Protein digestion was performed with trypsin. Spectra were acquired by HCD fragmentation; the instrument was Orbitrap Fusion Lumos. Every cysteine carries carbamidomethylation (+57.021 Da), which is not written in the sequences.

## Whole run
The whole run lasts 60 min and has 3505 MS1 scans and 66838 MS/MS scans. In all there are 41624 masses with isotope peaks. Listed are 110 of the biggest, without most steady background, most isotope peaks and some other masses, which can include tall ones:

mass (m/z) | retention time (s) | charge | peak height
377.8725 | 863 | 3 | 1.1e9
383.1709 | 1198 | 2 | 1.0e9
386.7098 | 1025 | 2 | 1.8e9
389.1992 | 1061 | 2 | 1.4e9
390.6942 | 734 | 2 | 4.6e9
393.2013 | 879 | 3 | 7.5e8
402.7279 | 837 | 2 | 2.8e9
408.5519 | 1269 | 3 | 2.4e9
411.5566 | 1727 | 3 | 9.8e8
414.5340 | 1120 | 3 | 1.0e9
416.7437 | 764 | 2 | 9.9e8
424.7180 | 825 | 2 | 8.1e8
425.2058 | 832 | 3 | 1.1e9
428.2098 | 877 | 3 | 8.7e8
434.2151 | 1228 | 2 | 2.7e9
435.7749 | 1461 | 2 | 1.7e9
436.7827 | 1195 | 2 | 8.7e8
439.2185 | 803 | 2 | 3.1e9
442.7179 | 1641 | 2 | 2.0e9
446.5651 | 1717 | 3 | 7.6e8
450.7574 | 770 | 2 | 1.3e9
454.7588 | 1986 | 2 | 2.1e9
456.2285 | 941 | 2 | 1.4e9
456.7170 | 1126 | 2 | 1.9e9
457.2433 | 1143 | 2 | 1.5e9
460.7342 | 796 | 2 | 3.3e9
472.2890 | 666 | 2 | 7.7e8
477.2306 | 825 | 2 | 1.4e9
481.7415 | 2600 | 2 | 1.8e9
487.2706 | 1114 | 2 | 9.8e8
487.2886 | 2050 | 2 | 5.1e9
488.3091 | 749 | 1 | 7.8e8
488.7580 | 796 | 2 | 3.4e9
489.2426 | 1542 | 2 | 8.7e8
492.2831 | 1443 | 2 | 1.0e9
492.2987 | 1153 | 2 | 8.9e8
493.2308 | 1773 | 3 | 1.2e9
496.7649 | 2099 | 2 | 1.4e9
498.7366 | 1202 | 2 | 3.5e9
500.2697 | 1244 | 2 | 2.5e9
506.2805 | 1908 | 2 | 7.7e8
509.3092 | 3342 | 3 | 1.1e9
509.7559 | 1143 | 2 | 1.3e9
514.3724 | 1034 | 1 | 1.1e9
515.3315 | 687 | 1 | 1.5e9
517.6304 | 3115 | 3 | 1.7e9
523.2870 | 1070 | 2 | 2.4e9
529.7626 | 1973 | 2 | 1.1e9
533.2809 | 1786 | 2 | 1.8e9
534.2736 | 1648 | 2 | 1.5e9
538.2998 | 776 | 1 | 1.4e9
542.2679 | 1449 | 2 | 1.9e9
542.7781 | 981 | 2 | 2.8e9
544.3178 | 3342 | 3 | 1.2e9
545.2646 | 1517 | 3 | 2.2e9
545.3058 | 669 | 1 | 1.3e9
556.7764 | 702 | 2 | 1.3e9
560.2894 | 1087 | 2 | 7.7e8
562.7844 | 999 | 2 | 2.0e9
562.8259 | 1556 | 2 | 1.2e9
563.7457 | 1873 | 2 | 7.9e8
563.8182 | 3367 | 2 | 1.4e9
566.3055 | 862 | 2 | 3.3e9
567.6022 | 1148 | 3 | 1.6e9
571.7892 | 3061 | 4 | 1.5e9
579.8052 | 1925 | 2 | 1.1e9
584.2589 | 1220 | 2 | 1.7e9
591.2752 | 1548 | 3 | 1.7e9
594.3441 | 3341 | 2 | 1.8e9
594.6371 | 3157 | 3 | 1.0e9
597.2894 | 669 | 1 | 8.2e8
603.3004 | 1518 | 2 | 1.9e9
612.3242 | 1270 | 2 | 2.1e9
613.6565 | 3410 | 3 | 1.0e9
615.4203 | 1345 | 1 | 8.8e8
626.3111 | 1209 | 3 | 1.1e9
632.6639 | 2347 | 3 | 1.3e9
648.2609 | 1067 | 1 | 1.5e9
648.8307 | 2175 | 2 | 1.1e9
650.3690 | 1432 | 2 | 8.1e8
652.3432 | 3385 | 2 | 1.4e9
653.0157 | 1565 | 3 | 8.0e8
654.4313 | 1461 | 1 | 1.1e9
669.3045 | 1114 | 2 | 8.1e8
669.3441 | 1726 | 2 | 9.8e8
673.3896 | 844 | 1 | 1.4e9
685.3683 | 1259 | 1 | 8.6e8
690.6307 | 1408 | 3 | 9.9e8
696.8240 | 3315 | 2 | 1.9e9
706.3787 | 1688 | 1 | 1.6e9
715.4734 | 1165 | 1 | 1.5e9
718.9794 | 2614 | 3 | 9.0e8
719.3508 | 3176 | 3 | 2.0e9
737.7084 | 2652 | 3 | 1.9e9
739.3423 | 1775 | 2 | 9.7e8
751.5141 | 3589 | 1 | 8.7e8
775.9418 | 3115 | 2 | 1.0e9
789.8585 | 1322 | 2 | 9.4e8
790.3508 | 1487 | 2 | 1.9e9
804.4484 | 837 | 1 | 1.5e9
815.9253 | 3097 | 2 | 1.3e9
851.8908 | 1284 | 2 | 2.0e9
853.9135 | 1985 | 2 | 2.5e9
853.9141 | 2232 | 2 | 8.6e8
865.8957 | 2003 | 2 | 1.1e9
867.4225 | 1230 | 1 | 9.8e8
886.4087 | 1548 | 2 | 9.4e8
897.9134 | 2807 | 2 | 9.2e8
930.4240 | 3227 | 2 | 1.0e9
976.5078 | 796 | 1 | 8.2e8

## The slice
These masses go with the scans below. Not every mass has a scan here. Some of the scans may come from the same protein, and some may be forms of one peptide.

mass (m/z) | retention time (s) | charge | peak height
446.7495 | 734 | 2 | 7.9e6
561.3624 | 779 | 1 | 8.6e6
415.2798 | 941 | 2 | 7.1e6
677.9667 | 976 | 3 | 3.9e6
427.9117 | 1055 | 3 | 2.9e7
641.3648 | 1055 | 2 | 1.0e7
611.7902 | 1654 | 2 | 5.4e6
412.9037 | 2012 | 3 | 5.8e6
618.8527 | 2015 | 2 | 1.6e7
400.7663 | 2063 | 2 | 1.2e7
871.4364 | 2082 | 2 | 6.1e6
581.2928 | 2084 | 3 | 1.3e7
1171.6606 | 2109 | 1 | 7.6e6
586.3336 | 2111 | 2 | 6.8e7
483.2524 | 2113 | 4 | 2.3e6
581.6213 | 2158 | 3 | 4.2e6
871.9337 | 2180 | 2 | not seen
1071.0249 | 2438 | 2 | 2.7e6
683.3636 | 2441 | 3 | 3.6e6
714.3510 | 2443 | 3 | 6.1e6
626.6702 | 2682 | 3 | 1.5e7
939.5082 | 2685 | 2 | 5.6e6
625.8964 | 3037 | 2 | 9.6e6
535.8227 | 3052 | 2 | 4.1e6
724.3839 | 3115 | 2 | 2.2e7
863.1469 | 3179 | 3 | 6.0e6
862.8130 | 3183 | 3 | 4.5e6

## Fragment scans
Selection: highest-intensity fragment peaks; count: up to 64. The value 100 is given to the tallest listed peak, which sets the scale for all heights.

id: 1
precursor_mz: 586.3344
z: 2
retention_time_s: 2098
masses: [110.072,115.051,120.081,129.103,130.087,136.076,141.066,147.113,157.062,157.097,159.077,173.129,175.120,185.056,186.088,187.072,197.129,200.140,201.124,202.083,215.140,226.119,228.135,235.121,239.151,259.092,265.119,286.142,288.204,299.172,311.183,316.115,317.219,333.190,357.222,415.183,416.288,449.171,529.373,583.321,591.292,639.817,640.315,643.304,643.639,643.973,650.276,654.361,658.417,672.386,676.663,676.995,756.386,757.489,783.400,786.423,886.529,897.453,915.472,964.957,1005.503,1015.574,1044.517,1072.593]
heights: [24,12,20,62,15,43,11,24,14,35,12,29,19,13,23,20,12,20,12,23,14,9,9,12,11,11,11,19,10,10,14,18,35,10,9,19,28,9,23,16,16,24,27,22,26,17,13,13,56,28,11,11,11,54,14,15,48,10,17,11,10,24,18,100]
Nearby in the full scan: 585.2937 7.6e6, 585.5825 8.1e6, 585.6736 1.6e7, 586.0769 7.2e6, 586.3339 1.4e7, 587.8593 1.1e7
Assignments: 147.11 y1, 317.22 y3, 416.29 y4, 529.37 y5, 658.42 y6, 757.49 y7, 886.53 y8, 1015.57 y9, 1072.59 y10, 157.10 b2, 286.14 b3, 415.18 b4, 643.30 b6, 756.39 b7, 130.09 y1-NH3, 129.10 a2, 159.08 int(GE-CO), 187.07 int(GE), 259.09 int(EE), 316.12 int(GEE)
Interpretation: VGEEVEIVGIK - 99%

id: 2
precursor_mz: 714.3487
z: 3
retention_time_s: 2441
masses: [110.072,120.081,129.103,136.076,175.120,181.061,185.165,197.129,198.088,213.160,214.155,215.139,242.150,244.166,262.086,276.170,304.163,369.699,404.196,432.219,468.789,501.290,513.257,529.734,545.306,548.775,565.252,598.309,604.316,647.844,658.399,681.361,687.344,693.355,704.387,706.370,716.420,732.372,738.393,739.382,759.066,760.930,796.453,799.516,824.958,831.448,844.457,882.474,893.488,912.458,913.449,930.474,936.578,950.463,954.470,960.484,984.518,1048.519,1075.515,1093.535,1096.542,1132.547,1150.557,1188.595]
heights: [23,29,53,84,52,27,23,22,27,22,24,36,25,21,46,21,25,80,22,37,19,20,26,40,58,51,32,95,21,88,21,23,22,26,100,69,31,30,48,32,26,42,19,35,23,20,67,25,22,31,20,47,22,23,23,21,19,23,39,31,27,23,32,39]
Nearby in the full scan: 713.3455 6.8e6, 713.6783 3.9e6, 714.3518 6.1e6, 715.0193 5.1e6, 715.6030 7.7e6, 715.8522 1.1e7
Assignments: 175.12 y1, 304.16 y2, 432.22 y3, 545.31 y4, 844.46 y7, 1048.52 y9, 930.47 b8, 1093.54 b9, 1150.56 b10, 984.52 y9-CH4SO, 912.46 b8-H2O, 913.45 b8-NH3, 1132.55 b10-H2O, 215.14 a2, 120.08 F immonium, 136.08 Y immonium
Interpretation: EITRPEFGYGM[Oxidation]EGLLQER - 99%

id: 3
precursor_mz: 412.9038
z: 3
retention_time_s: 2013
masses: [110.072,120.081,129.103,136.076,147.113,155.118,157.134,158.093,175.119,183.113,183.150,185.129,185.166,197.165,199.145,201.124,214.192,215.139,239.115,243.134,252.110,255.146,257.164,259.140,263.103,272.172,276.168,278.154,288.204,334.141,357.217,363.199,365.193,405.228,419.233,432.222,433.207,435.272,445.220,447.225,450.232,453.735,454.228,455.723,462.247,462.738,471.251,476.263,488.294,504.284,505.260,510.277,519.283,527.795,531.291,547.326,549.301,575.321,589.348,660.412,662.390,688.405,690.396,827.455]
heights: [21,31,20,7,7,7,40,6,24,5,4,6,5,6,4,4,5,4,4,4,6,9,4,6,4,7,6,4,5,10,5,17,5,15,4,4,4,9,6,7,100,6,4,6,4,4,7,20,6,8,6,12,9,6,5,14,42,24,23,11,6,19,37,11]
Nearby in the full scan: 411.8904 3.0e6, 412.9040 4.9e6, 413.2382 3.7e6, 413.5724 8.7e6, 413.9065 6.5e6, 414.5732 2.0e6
Assignments: 175.12 y1, 276.17 y2, 363.20 y3, 450.23 y4, 549.30 y5, 662.39 y6, 357.22 b3, 504.28 b4, 575.32 b5, 688.41 b6, 158.09 y1-NH3, 259.14 y2-NH3, 432.22 y4-H2O, 433.21 y4-NH3, 531.29 y5-H2O, 214.19 a2, 547.33 a5, 660.41 a6, 263.10 int(DF), 334.14 int(DFA), 447.23 int(IDFA), 120.08 F immonium
Interpretation: KIDFALVSSTR - 99%
Probably mixed in: AILNHTLGFPR [z=3] - 185.13 b2, 272.17 y2, 476.26 y4, 589.35 y5, 690.40 y6, 827.46 y7

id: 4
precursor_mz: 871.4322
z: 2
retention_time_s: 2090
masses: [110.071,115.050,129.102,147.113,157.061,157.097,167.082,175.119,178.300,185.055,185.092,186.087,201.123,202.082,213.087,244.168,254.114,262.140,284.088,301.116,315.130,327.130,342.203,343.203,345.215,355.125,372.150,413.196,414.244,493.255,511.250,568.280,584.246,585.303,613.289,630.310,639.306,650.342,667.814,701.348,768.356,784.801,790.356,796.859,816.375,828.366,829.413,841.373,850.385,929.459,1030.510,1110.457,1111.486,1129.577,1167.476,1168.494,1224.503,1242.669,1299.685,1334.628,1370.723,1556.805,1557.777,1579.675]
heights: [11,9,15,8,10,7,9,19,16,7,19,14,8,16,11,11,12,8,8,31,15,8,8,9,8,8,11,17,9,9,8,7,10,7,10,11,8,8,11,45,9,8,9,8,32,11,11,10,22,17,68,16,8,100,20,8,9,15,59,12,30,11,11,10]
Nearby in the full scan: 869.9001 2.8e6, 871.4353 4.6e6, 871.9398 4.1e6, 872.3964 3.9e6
Assignments: 175.12 y1, 493.26 y4, 630.31 y5, 701.35 y6, 816.38 y7, 929.46 y8, 1030.51 y9, 1129.58 y10, 1242.67 y11, 1299.69 y12, 650.34 y12²⁺, 1370.72 y13, 1556.81 y15, 186.09 b2, 301.12 b3, 372.15 b4, 613.29 b7, 284.09 b3-NH3, 355.13 b4-NH3, 585.30 a7, 201.12 int(VT), 315.13 int(QDA), 110.07 H immonium
Interpretation: GQDAAGIVTIDAHNGFR - 90%

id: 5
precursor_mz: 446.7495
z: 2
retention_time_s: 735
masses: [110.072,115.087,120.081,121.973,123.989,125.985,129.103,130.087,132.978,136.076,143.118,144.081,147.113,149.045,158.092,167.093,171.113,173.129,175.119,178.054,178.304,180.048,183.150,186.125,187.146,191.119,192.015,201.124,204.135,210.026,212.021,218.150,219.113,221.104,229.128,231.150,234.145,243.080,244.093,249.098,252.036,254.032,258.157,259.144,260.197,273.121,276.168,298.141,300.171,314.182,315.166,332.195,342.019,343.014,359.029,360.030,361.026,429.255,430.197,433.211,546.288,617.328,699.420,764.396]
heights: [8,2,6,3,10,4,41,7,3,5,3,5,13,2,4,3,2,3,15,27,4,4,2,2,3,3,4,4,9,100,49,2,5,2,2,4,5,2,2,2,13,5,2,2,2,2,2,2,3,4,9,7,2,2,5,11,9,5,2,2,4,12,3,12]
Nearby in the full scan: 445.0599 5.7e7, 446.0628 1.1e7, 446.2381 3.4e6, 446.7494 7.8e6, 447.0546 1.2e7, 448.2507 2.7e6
Assignments: 147.11 y1, 204.14 y2, 332.20 y3, 546.29 y5, 617.33 y6, 764.40 y7, 276.17 b2, 129.10 y1-H2O, 130.09 y1-NH3, 186.13 y2-H2O, 314.18 y3-H2O, 315.17 y3-NH3, 430.20 y4-NH3, 258.16 b2-H2O, 259.14 b2-NH3, 429.26 b4-NH3, 120.08 F immonium
Interpretation: KFAVDQGK - 99%

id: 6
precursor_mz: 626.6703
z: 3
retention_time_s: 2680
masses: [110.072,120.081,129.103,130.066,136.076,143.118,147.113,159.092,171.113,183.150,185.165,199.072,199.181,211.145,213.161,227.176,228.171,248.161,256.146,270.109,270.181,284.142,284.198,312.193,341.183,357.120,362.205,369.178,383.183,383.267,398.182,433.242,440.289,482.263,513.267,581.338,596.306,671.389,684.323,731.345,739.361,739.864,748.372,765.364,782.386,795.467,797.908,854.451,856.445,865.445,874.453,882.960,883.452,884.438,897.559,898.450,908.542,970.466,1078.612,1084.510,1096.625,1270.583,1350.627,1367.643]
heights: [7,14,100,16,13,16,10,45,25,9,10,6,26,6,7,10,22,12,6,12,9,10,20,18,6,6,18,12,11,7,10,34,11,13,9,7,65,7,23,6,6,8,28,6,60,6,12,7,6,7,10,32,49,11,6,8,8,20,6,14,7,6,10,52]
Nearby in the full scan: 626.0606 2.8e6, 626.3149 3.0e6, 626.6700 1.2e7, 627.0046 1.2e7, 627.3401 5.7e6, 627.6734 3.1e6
Assignments: 147.11 y1, 248.16 y2, 362.21 y3, 433.24 y4, 596.31 y5, 782.39 y6, 970.47 y8, 1084.51 y9, 1270.58 y10, 1367.64 y11, 684.32 y11²⁺, 748.37 y12²⁺, 797.91 y13²⁺, 854.45 y14²⁺, 882.96 y15²⁺, 171.11 b2, 284.20 b3, 383.27 b4, 908.54 b8, 1096.63 b10, 129.10 y1-H2O, 765.36 y6-NH3, 383.18 y6-NH3²⁺, 1350.63 y11-NH3, 739.36 y12-H2O²⁺, 739.86 y12-NH3²⁺, 874.45 y15-NH3²⁺, 1078.61 b10-H2O, 143.12 a2, 185.17 int(IV-CO), 213.16 int(IV), 228.17 int(VK), 256.15 int(PW-CO), 270.18 int(GIV), 284.14 int(PW), 398.18 int(PWN), 136.08 Y immonium, 159.09 W immonium
Interpretation: LGIVKPWNSTWYANTK - 99%

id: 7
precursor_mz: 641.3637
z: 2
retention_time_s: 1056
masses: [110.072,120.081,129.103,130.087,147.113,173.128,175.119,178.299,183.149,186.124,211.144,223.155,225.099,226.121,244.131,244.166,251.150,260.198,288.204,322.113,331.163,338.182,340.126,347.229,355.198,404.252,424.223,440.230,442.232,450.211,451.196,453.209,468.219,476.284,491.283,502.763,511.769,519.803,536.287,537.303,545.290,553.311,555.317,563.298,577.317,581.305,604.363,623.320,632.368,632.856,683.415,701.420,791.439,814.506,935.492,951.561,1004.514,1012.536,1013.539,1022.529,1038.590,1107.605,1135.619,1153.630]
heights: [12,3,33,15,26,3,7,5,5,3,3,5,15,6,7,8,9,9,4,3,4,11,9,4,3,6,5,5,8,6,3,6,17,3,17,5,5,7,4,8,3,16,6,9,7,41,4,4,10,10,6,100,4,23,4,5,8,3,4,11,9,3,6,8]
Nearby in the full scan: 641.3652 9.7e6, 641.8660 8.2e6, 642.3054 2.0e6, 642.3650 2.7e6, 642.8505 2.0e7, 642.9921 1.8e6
Assignments: 147.11 y1, 260.20 y2, 347.23 y3, 404.25 y4, 491.28 y5, 604.36 y6, 701.42 y7, 814.51 y8, 951.56 y9, 476.28 y9²⁺, 1038.59 y10, 519.80 y10²⁺, 1153.63 y11, 577.32 y11²⁺, 244.13 b2, 331.16 b3, 468.22 b4, 581.31 b5, 791.44 b7, 935.49 b9, 1022.53 b10, 511.77 b10²⁺, 1135.62 b11, 129.10 y1-H2O, 130.09 y1-NH3, 683.42 y7-H2O, 226.12 b2-H2O, 450.21 b4-H2O, 451.20 b4-NH3, 563.30 b5-H2O, 1004.51 b10-H2O, 502.76 b10-H2O²⁺, 553.31 a5, 632.37 precursor-H2O²⁺, 632.86 precursor-NH3²⁺, 183.15 int(LP-CO), 211.14 int(LP), 223.16 int(HL-CO), 225.10 int(SH), 251.15 int(HL), 322.11 int(DSH-H2O), 338.18 int(SHL), 340.13 int(DSH), 355.20 int(PISG), 442.23 int(PISGS), 453.21 int(DSHL), 555.32 int(PISGSI), 110.07 H immonium
Interpretation: KDSHLPISGSIK - 99%

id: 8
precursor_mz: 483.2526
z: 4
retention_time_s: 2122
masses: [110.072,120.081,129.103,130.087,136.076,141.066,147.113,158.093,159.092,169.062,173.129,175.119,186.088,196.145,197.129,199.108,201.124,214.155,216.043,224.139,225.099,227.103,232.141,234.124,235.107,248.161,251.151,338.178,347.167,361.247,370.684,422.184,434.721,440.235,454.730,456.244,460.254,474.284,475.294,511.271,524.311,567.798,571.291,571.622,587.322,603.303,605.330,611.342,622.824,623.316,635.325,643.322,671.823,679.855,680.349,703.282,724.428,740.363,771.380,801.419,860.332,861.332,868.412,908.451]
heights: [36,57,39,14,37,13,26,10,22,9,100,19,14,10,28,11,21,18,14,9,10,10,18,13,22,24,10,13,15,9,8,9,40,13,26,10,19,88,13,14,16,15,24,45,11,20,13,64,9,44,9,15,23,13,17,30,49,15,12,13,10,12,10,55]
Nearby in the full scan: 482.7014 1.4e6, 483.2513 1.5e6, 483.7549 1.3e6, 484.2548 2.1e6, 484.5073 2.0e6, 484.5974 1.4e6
Assignments: 175.12 y1, 440.24 y3, 603.30 y4, 740.36 y5, 370.68 y5²⁺, 908.45 y7, 454.73 y7²⁺, 511.27 y8²⁺, 623.32 y10²⁺, 679.86 y11²⁺, 801.42 y13²⁺, 201.12 b2, 158.09 y1-NH3, 571.29 y9-NH3²⁺, 173.13 a2, 110.07 H immonium, 136.08 Y immonium, 159.09 W immonium
Interpretation: TVQGWLSHLPAHYHQR - 99%
Probably mixed in: QLLSYITK [z=2] - 147.11 y1, 248.16 y2, 361.25 y3, 524.31 y4, 605.33 b5, 611.34 y5, 724.43 y6

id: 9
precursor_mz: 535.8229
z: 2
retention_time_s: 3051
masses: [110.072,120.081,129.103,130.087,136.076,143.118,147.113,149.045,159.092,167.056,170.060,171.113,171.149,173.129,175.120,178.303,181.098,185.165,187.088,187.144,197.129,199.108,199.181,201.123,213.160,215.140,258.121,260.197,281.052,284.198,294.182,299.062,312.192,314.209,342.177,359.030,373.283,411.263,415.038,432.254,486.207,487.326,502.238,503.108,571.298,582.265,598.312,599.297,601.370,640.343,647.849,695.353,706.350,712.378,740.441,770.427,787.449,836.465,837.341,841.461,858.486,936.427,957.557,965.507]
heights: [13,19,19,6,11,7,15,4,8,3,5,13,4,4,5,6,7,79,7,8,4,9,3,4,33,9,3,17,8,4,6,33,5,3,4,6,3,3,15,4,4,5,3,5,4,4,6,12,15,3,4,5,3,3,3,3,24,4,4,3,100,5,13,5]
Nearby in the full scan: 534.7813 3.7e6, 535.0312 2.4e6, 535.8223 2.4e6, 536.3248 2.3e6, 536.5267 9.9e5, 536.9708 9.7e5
Assignments: 147.11 y1, 260.20 y2, 373.28 y3, 487.33 y4, 601.37 y5, 787.45 y6, 858.49 y7, 957.56 y8, 213.16 b2, 284.20 b3, 129.10 y1-H2O, 130.09 y1-NH3, 770.43 y6-NH3, 841.46 y7-NH3, 185.17 a2, 143.12 int(VA-CO), 171.11 int(VA), 342.18 int(NNL), 159.09 W immonium
Interpretation: LVAWNNLLK - 99%

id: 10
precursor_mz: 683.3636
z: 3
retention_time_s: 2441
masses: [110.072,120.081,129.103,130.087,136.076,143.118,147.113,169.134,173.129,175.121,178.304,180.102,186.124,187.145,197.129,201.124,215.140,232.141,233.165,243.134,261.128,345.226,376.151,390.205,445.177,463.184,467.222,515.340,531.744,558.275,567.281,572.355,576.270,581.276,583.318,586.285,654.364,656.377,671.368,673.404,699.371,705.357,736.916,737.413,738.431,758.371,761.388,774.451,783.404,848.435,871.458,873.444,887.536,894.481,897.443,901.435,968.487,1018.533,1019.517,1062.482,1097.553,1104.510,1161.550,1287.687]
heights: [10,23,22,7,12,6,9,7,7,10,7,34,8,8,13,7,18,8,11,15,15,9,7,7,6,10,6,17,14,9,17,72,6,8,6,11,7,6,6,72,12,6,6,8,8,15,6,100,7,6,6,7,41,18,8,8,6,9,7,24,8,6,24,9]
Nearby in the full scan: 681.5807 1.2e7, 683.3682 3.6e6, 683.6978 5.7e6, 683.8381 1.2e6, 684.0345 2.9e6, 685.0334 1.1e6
Assignments: 175.12 y1, 232.14 y2, 345.23 y3, 515.34 y5, 572.36 y6, 673.40 y7, 774.45 y8, 887.54 y9, 1287.69 y13, 736.92 y15²⁺, 894.48 y18²⁺, 261.13 b2, 376.15 b3, 463.18 b4, 576.27 b5, 761.39 b7, 467.22 b9²⁺, 1062.48 b10, 531.74 b10²⁺, 1161.55 b11, 581.28 b11²⁺, 656.38 y7-NH3, 197.13 b2-CH4SO, 445.18 b4-H2O, 1097.55 b11-CH4SO, 758.37 b15-H2O²⁺, 173.13 int(SI-CO), 186.12 int(GK), 187.15 int(LT-CO), 201.12 int(SI), 215.14 int(LT), 737.41 y15²⁺ isotope
Interpretation: LM[Oxidation]DSIGKGDEVLTTGGLIGR - 99%

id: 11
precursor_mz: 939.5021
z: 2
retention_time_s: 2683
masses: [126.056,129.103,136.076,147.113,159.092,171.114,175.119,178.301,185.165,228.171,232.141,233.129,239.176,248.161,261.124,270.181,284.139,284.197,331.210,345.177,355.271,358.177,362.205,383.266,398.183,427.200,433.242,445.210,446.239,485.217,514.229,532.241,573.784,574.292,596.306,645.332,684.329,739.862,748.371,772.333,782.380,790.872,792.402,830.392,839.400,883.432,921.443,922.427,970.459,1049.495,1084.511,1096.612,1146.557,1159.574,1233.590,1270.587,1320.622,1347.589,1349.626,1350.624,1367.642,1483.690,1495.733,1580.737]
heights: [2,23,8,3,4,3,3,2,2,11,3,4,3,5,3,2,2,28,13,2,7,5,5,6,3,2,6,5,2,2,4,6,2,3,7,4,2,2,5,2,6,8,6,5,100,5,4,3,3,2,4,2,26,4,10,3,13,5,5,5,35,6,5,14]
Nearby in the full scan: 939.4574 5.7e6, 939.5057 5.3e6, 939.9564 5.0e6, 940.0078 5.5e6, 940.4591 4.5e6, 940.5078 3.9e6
Same neutral mass as scan 6, in a different charge state and at about the same time. The peaks in common include scan 6's y5, y6, y8, y9, y10, y11, y11²⁺ and y12²⁺.
Assignments: 147.11 y1, 248.16 y2, 362.21 y3, 433.24 y4, 596.31 y5, 782.38 y6, 883.43 y7, 970.46 y8, 1084.51 y9, 1270.59 y10, 1367.64 y11, 684.33 y11²⁺, 1495.73 y12, 748.37 y12²⁺, 171.11 b2, 284.20 b3, 383.27 b4, 1096.61 b10, 129.10 y1-H2O, 345.18 y3-NH3, 1349.63 y11-H2O, 1350.62 y11-NH3, 739.86 y12-NH3²⁺, 355.27 a4, 270.18 int(GIV), 398.18 int(PWN), 485.22 int(PWNS), 136.08 Y immonium, 159.09 W immonium
Interpretation: LGIVKPWNSTWYANTK - 99%
Probably mixed in: LSPPYSSPQEFAQDVGR [z=2] - 175.12 y1, 232.14 y2, 331.21 y3, 446.24 y4, 574.29 y5, 645.33 y6, 792.40 y7, 921.44 y8, 1146.56 y10, 1233.59 y11, 1320.62 y12, 1483.69 y13, 1580.74 y14

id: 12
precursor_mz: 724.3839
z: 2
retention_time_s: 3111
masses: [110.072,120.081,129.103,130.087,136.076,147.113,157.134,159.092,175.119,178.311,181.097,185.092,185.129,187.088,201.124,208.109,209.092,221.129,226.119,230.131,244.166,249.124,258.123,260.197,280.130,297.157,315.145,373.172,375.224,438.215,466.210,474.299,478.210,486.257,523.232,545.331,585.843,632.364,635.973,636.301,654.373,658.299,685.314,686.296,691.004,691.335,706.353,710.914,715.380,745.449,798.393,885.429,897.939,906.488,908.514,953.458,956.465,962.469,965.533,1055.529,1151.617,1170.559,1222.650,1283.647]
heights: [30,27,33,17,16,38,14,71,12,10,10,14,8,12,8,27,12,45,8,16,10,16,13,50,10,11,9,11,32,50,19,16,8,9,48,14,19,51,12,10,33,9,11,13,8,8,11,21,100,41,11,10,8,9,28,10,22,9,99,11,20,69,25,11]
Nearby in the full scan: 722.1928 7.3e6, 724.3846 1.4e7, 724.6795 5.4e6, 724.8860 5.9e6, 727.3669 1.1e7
Assignments: 147.11 y1, 260.20 y2, 375.22 y3, 474.30 y4, 545.33 y5, 632.36 y6, 745.45 y7, 908.51 y8, 965.53 y9, 1151.62 y10, 1222.65 y11, 226.12 b2, 297.16 b3, 129.10 y1-H2O, 130.09 y1-NH3, 208.11 b2-H2O, 209.09 b2-NH3, 280.13 b3-NH3, 466.21 b4-NH3, 523.23 b5-NH3, 685.31 b6-H2O, 686.30 b6-NH3, 798.39 b7-H2O, 885.43 b8-H2O, 956.47 b9-H2O, 1055.53 b10-H2O, 1170.56 b11-H2O, 1283.65 b12-H2O, 715.38 precursor-H2O²⁺, 201.12 int(IS), 230.13 int(AW-CO), 258.12 int(AW), 315.15 int(AWG), 373.17 int(SAVD), 478.21 int(AWGY), 136.08 Y immonium, 159.09 W immonium
Interpretation: QPAWGYISAVDLK - 99%

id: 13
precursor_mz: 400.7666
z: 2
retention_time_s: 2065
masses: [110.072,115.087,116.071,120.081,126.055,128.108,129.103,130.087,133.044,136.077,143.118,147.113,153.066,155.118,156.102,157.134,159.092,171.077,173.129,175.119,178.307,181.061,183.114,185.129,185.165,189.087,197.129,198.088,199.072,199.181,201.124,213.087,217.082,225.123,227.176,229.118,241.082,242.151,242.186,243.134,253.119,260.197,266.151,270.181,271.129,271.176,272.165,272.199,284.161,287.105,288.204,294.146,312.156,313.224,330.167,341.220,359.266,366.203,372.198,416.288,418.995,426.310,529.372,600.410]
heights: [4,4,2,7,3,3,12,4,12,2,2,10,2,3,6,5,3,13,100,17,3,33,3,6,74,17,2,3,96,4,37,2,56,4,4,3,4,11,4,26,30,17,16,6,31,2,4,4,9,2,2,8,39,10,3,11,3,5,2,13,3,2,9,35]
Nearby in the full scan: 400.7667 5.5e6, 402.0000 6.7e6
Assignments: 147.11 y1, 260.20 y2, 359.27 y3, 416.29 y4, 529.37 y5, 600.41 y6, 201.12 b2, 272.17 b3, 129.10 y1-H2O, 130.09 y1-NH3, 242.19 y2-H2O, 183.11 b2-H2O, 173.13 a2, 242.15 int(ALG), 270.18 int(LGV), 341.22 int(ALGV)
Interpretation: SLALGVLK - 99%

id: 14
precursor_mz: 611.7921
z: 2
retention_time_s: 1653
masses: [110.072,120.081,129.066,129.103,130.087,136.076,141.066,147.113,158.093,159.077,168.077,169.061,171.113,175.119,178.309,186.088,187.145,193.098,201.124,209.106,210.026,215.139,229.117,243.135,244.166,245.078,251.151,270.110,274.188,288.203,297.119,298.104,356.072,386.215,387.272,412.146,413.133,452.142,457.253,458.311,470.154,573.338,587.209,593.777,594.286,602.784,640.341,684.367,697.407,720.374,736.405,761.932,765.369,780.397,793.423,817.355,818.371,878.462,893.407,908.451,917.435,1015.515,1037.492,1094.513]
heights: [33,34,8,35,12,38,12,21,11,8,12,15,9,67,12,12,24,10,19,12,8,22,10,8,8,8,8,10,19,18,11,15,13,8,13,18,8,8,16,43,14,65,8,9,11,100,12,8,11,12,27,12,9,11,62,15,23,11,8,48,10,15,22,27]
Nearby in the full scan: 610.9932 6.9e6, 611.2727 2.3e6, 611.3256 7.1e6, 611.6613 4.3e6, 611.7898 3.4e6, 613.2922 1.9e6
Assignments: 175.12 y1, 274.19 y2, 387.27 y3, 458.31 y4, 573.34 y5, 736.41 y6, 793.42 y7, 908.45 y8, 1037.49 y9, 1094.51 y10, 186.09 b2, 168.08 b2-H2O, 169.06 b2-NH3, 297.12 b3-H2O, 298.10 b3-NH3, 412.15 b4-H2O, 413.13 b4-NH3, 470.15 b5-NH3, 158.09 a2, 602.78 precursor-H2O²⁺, 245.08 int(ED), 136.08 Y immonium
Interpretation: QGEDGYDALVR - 99%

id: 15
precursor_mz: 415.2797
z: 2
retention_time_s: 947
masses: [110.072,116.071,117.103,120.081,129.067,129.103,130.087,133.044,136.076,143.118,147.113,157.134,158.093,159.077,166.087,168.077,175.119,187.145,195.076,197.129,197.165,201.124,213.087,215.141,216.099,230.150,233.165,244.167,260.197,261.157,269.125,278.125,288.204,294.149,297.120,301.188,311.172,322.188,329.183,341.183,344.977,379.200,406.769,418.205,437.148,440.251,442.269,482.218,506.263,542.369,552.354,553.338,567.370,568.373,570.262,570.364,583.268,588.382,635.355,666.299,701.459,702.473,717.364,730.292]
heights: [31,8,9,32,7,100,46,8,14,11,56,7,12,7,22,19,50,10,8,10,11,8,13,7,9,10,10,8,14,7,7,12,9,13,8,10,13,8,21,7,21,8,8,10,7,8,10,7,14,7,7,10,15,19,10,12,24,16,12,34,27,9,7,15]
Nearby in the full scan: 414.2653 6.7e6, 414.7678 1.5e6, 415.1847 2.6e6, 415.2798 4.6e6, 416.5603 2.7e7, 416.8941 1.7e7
Assignments: 147.11 y1, 260.20 y2, 588.38 y5, 701.46 y6, 570.36 b5, 129.10 y1-H2O, 130.09 y1-NH3, 440.25 b4-NH3, 552.35 b5-H2O, 553.34 b5-NH3, 542.37 a5, 406.77 precursor-NH3²⁺, 311.17 int(LNT-H2O), 329.18 int(LNT), 442.27 int(LNTL)
Interpretation: KLNTLIK - 95%

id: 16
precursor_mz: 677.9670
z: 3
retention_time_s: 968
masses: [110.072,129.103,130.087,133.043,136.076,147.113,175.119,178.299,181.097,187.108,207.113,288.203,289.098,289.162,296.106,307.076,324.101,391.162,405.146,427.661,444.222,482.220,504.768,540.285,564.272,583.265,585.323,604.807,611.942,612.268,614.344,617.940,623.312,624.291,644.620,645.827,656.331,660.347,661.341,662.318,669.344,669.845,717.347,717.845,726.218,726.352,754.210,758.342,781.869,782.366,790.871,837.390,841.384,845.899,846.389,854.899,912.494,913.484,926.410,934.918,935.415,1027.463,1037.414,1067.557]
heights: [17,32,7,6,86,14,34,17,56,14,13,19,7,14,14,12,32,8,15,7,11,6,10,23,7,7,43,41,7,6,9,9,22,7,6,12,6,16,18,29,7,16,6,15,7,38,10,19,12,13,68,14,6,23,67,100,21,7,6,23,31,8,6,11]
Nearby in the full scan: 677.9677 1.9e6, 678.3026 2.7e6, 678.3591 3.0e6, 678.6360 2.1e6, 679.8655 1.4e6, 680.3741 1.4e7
Assignments: 175.12 y1, 623.31 y5, 504.77 y8²⁺, 540.29 y9²⁺, 604.81 y10²⁺, 662.32 y11²⁺, 726.35 y12²⁺, 790.87 y13²⁺, 854.90 y14²⁺, 934.92 y15²⁺, 324.10 b2, 717.35 y12-H2O²⁺, 717.85 y12-NH3²⁺, 781.87 y13-H2O²⁺, 782.37 y13-NH3²⁺, 845.90 y14-H2O²⁺, 846.39 y14-NH3²⁺, 926.41 y15-NH3²⁺, 296.11 a2, 289.10 int(CQ), 133.04 C(cam) immonium, 136.08 Y immonium, 935.42 y15²⁺ isotope
Interpretation: YCQEQDEATQRPYTSR - 99%

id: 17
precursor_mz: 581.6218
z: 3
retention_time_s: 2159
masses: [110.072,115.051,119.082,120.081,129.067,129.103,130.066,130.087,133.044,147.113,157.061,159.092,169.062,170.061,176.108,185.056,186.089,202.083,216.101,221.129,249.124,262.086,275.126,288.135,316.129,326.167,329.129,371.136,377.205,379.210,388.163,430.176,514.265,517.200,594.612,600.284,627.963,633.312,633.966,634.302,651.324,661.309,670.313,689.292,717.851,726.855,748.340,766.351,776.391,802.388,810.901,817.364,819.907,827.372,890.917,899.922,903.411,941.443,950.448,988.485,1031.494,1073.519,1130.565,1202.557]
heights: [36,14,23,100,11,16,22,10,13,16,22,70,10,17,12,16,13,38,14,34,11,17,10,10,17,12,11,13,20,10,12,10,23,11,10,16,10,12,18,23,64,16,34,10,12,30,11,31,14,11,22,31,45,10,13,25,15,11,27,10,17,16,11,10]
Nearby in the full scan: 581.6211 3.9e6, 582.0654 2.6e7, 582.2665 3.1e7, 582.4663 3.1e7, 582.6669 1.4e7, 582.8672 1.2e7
Against scan 4, this peptide measures about 0.99 Da heavier. Recurring here: scan 4's b2. Moved by the same mass: scan 4's y7 to 817.36, y9 to 1031.49, y10 to 1130.57.
Assignments: 379.21 y3, 817.36 y7, 1031.49 y9, 1130.57 y10, 186.09 b2, 169.06 b2-NH3, 110.07 H immonium, 120.08 F immonium
Interpretation: GQDAAGIVTIDAHN[Deamidated]GFR - 60%

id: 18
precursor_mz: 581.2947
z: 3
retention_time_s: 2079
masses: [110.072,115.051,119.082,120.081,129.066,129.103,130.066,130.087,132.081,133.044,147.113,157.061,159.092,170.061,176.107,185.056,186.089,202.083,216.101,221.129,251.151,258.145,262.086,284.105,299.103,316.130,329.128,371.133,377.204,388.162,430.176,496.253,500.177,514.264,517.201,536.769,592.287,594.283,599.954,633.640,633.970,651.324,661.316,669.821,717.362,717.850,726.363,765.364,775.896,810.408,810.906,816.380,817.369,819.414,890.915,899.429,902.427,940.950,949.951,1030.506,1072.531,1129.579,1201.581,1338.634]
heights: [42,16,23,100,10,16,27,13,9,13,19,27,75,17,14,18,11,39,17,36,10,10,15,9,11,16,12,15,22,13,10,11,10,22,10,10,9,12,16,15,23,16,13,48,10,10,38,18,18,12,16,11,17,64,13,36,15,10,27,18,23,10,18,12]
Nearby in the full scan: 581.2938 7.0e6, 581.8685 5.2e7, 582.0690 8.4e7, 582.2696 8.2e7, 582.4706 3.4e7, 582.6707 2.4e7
The same neutral mass as scan 4, at another charge and at about the same time. Shared peaks include scan 4's b2, y7, y9 and y10.
Assignments: 816.38 y7, 1030.51 y9, 1129.58 y10, 186.09 b2, 110.07 H immonium, 120.08 F immonium
Interpretation: GQDAAGIVTIDAHNGFR - 90%

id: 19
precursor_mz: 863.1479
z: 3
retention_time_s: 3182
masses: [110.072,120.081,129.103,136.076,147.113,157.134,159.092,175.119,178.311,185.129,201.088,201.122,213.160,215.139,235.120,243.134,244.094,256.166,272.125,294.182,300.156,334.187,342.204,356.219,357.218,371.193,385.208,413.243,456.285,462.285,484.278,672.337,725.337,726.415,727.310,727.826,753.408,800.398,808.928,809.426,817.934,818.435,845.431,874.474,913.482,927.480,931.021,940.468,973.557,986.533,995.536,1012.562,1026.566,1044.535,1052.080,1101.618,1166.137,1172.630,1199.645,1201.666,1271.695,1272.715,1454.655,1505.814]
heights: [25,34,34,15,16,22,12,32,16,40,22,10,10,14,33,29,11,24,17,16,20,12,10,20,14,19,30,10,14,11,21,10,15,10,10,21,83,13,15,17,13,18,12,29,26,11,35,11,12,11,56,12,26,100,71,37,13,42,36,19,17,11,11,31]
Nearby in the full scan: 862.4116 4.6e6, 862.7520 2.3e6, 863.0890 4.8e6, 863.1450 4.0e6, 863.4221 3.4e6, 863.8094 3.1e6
Assignments: 175.12 y1, 1044.54 y10, 1172.63 y11, 1271.70 y12, 1505.81 y14, 753.41 y14²⁺, 817.93 y15²⁺, 874.47 y16²⁺, 931.02 y17²⁺, 995.54 y18²⁺, 1052.08 y19²⁺, 1101.62 y20²⁺, 1166.14 y21²⁺, 1201.67 y22²⁺, 185.13 b2, 256.17 b3, 385.21 b4, 484.28 b5, 726.42 b7, 672.34 y6-H2O, 808.93 y15-H2O²⁺, 809.43 y15-NH3²⁺, 986.53 y18-H2O²⁺, 157.13 a2, 456.29 a5, 201.09 int(AE), 201.12 int(VT), 213.16 int(VL), 215.14 int(LE-CO), 235.12 int(PH), 243.13 int(LE), 272.13 int(AAE), 300.16 int(AEV), 334.19 int(PHV), 342.20 int(EVL), 356.22 int(LEI), 371.19 int(AAEV), 413.24 int(AEVL), 462.29 int(PHVK), 110.07 H immonium, 818.44 y15²⁺ isotope
Interpretation: LAAEVLEIIEPHVKPGVTTGELDR at M+1 - 99%

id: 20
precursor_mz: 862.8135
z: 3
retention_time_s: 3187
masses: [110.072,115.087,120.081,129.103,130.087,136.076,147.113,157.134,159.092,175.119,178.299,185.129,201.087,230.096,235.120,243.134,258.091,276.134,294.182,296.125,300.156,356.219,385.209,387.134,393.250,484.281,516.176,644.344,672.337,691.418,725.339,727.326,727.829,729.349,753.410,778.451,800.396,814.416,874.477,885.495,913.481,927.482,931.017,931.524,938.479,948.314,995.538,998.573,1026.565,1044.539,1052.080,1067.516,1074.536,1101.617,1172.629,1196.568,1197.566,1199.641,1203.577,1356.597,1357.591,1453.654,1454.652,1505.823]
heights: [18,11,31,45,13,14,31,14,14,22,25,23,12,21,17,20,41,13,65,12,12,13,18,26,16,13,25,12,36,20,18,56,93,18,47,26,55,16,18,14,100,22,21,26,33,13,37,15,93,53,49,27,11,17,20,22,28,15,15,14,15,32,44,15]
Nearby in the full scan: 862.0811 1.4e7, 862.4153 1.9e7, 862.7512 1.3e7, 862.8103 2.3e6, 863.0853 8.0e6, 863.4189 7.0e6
Assignments: 175.12 y1, 1044.54 y10, 1172.63 y11, 1505.82 y14, 753.41 y14²⁺, 874.48 y16²⁺, 931.02 y17²⁺, 995.54 y18²⁺, 1052.08 y19²⁺, 1101.62 y20²⁺, 185.13 b2, 385.21 b4, 484.28 b5, 672.34 y6-H2O, 157.13 a2, 300.16 int(AEV), 356.22 int(LEI), 110.07 H immonium, 931.52 y17²⁺ isotope
Interpretation: LAAEVLEIIEPHVKPGVTTGELDR - 90%

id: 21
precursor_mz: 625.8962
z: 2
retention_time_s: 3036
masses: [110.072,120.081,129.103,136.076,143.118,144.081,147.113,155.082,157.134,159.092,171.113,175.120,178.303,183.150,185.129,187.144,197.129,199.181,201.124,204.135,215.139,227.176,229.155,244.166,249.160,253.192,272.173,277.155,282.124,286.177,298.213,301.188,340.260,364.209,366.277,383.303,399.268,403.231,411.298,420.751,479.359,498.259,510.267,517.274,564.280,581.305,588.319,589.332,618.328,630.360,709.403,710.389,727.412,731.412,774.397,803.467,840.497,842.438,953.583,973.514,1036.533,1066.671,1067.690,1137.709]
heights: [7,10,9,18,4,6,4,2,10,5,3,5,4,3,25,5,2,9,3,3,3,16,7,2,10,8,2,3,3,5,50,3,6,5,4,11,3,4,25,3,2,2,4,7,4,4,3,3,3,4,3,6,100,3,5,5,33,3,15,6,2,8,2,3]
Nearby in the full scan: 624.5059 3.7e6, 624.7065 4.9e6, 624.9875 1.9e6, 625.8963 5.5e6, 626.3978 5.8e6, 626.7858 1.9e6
Assignments: 147.11 y1, 403.23 y4, 517.27 y5, 630.36 y6, 727.41 y7, 364.21 y7²⁺, 840.50 y8, 420.75 y8²⁺, 953.58 y9, 1066.67 y10, 1137.71 y11, 185.13 b2, 298.21 b3, 411.30 b4, 129.10 y1-H2O, 201.12 y2-NH3, 710.39 y7-NH3, 157.13 a2, 383.30 a4, 199.18 int(LL-CO), 227.18 int(LL), 340.26 int(LLL), 510.27 int(PLNGQ), 581.31 int(PLNGQA)
Interpretation: IALLLPLNGQAK - 99%

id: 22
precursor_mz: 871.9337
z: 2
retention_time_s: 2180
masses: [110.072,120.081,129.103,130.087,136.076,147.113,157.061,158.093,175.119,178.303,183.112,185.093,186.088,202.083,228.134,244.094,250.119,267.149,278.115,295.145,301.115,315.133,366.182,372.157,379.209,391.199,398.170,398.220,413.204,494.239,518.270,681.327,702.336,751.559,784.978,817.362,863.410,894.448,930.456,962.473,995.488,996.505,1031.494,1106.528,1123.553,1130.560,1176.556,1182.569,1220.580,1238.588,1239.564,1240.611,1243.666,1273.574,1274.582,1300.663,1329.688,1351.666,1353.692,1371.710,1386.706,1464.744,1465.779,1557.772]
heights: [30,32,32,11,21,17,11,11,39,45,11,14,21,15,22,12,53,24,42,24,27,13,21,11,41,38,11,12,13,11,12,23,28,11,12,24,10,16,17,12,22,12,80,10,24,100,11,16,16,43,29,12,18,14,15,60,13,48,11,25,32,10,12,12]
Relative to scan 18, this peptide measures about 0.99 Da heavier. Recurring here: that scan's b2. Shifted by that mass: scan 18's y7 to 817.36, y9 to 1031.49, y10 to 1130.56.
Assignments: 175.12 y1, 379.21 y3, 494.24 y4, 702.34 y6, 817.36 y7, 930.46 y8, 1031.49 y9, 1130.56 y10, 1243.67 y11, 1300.66 y12, 1371.71 y13, 1557.77 y15, 186.09 b2, 301.12 b3, 372.16 b4, 1353.69 y13-H2O, 158.09 a2, 863.41 precursor-NH3²⁺, 244.09 int(QD), 315.13 int(QDA), 110.07 H immonium, 120.08 F immonium
Interpretation: GQDAAGIVTIDAHN[Deamidated]GFR - 99%

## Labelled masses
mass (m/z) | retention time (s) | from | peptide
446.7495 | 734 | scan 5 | KFAVDQGK
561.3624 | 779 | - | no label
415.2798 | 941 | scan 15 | KLNTLIK
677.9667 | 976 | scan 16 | YCQEQDEATQRPYTSR
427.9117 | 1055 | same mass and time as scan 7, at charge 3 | KDSHLPISGSIK
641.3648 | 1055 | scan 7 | KDSHLPISGSIK
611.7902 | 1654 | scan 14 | QGEDGYDALVR
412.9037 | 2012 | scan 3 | KIDFALVSSTR
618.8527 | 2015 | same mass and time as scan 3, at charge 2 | KIDFALVSSTR
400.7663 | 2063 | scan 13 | SLALGVLK
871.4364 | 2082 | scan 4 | GQDAAGIVTIDAHNGFR
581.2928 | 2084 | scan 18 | GQDAAGIVTIDAHNGFR
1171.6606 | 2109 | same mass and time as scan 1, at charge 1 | VGEEVEIVGIK
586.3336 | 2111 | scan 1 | VGEEVEIVGIK
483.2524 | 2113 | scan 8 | TVQGWLSHLPAHYHQR
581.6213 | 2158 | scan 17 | GQDAAGIVTIDAHN[Deamidated]GFR (uncertain)
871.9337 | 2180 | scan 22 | GQDAAGIVTIDAHN[Deamidated]GFR
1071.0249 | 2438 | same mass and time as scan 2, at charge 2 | EITRPEFGYGM[Oxidation]EGLLQER
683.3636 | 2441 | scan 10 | LM[Oxidation]DSIGKGDEVLTTGGLIGR
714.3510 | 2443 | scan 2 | EITRPEFGYGM[Oxidation]EGLLQER
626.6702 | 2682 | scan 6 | LGIVKPWNSTWYANTK
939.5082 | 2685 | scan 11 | LGIVKPWNSTWYANTK
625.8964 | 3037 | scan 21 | IALLLPLNGQAK
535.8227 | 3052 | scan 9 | LVAWNNLLK
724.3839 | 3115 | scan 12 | QPAWGYISAVDLK
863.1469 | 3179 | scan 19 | LAAEVLEIIEPHVKPGVTTGELDR at M+1
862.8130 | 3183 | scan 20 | LAAEVLEIIEPHVKPGVTTGELDR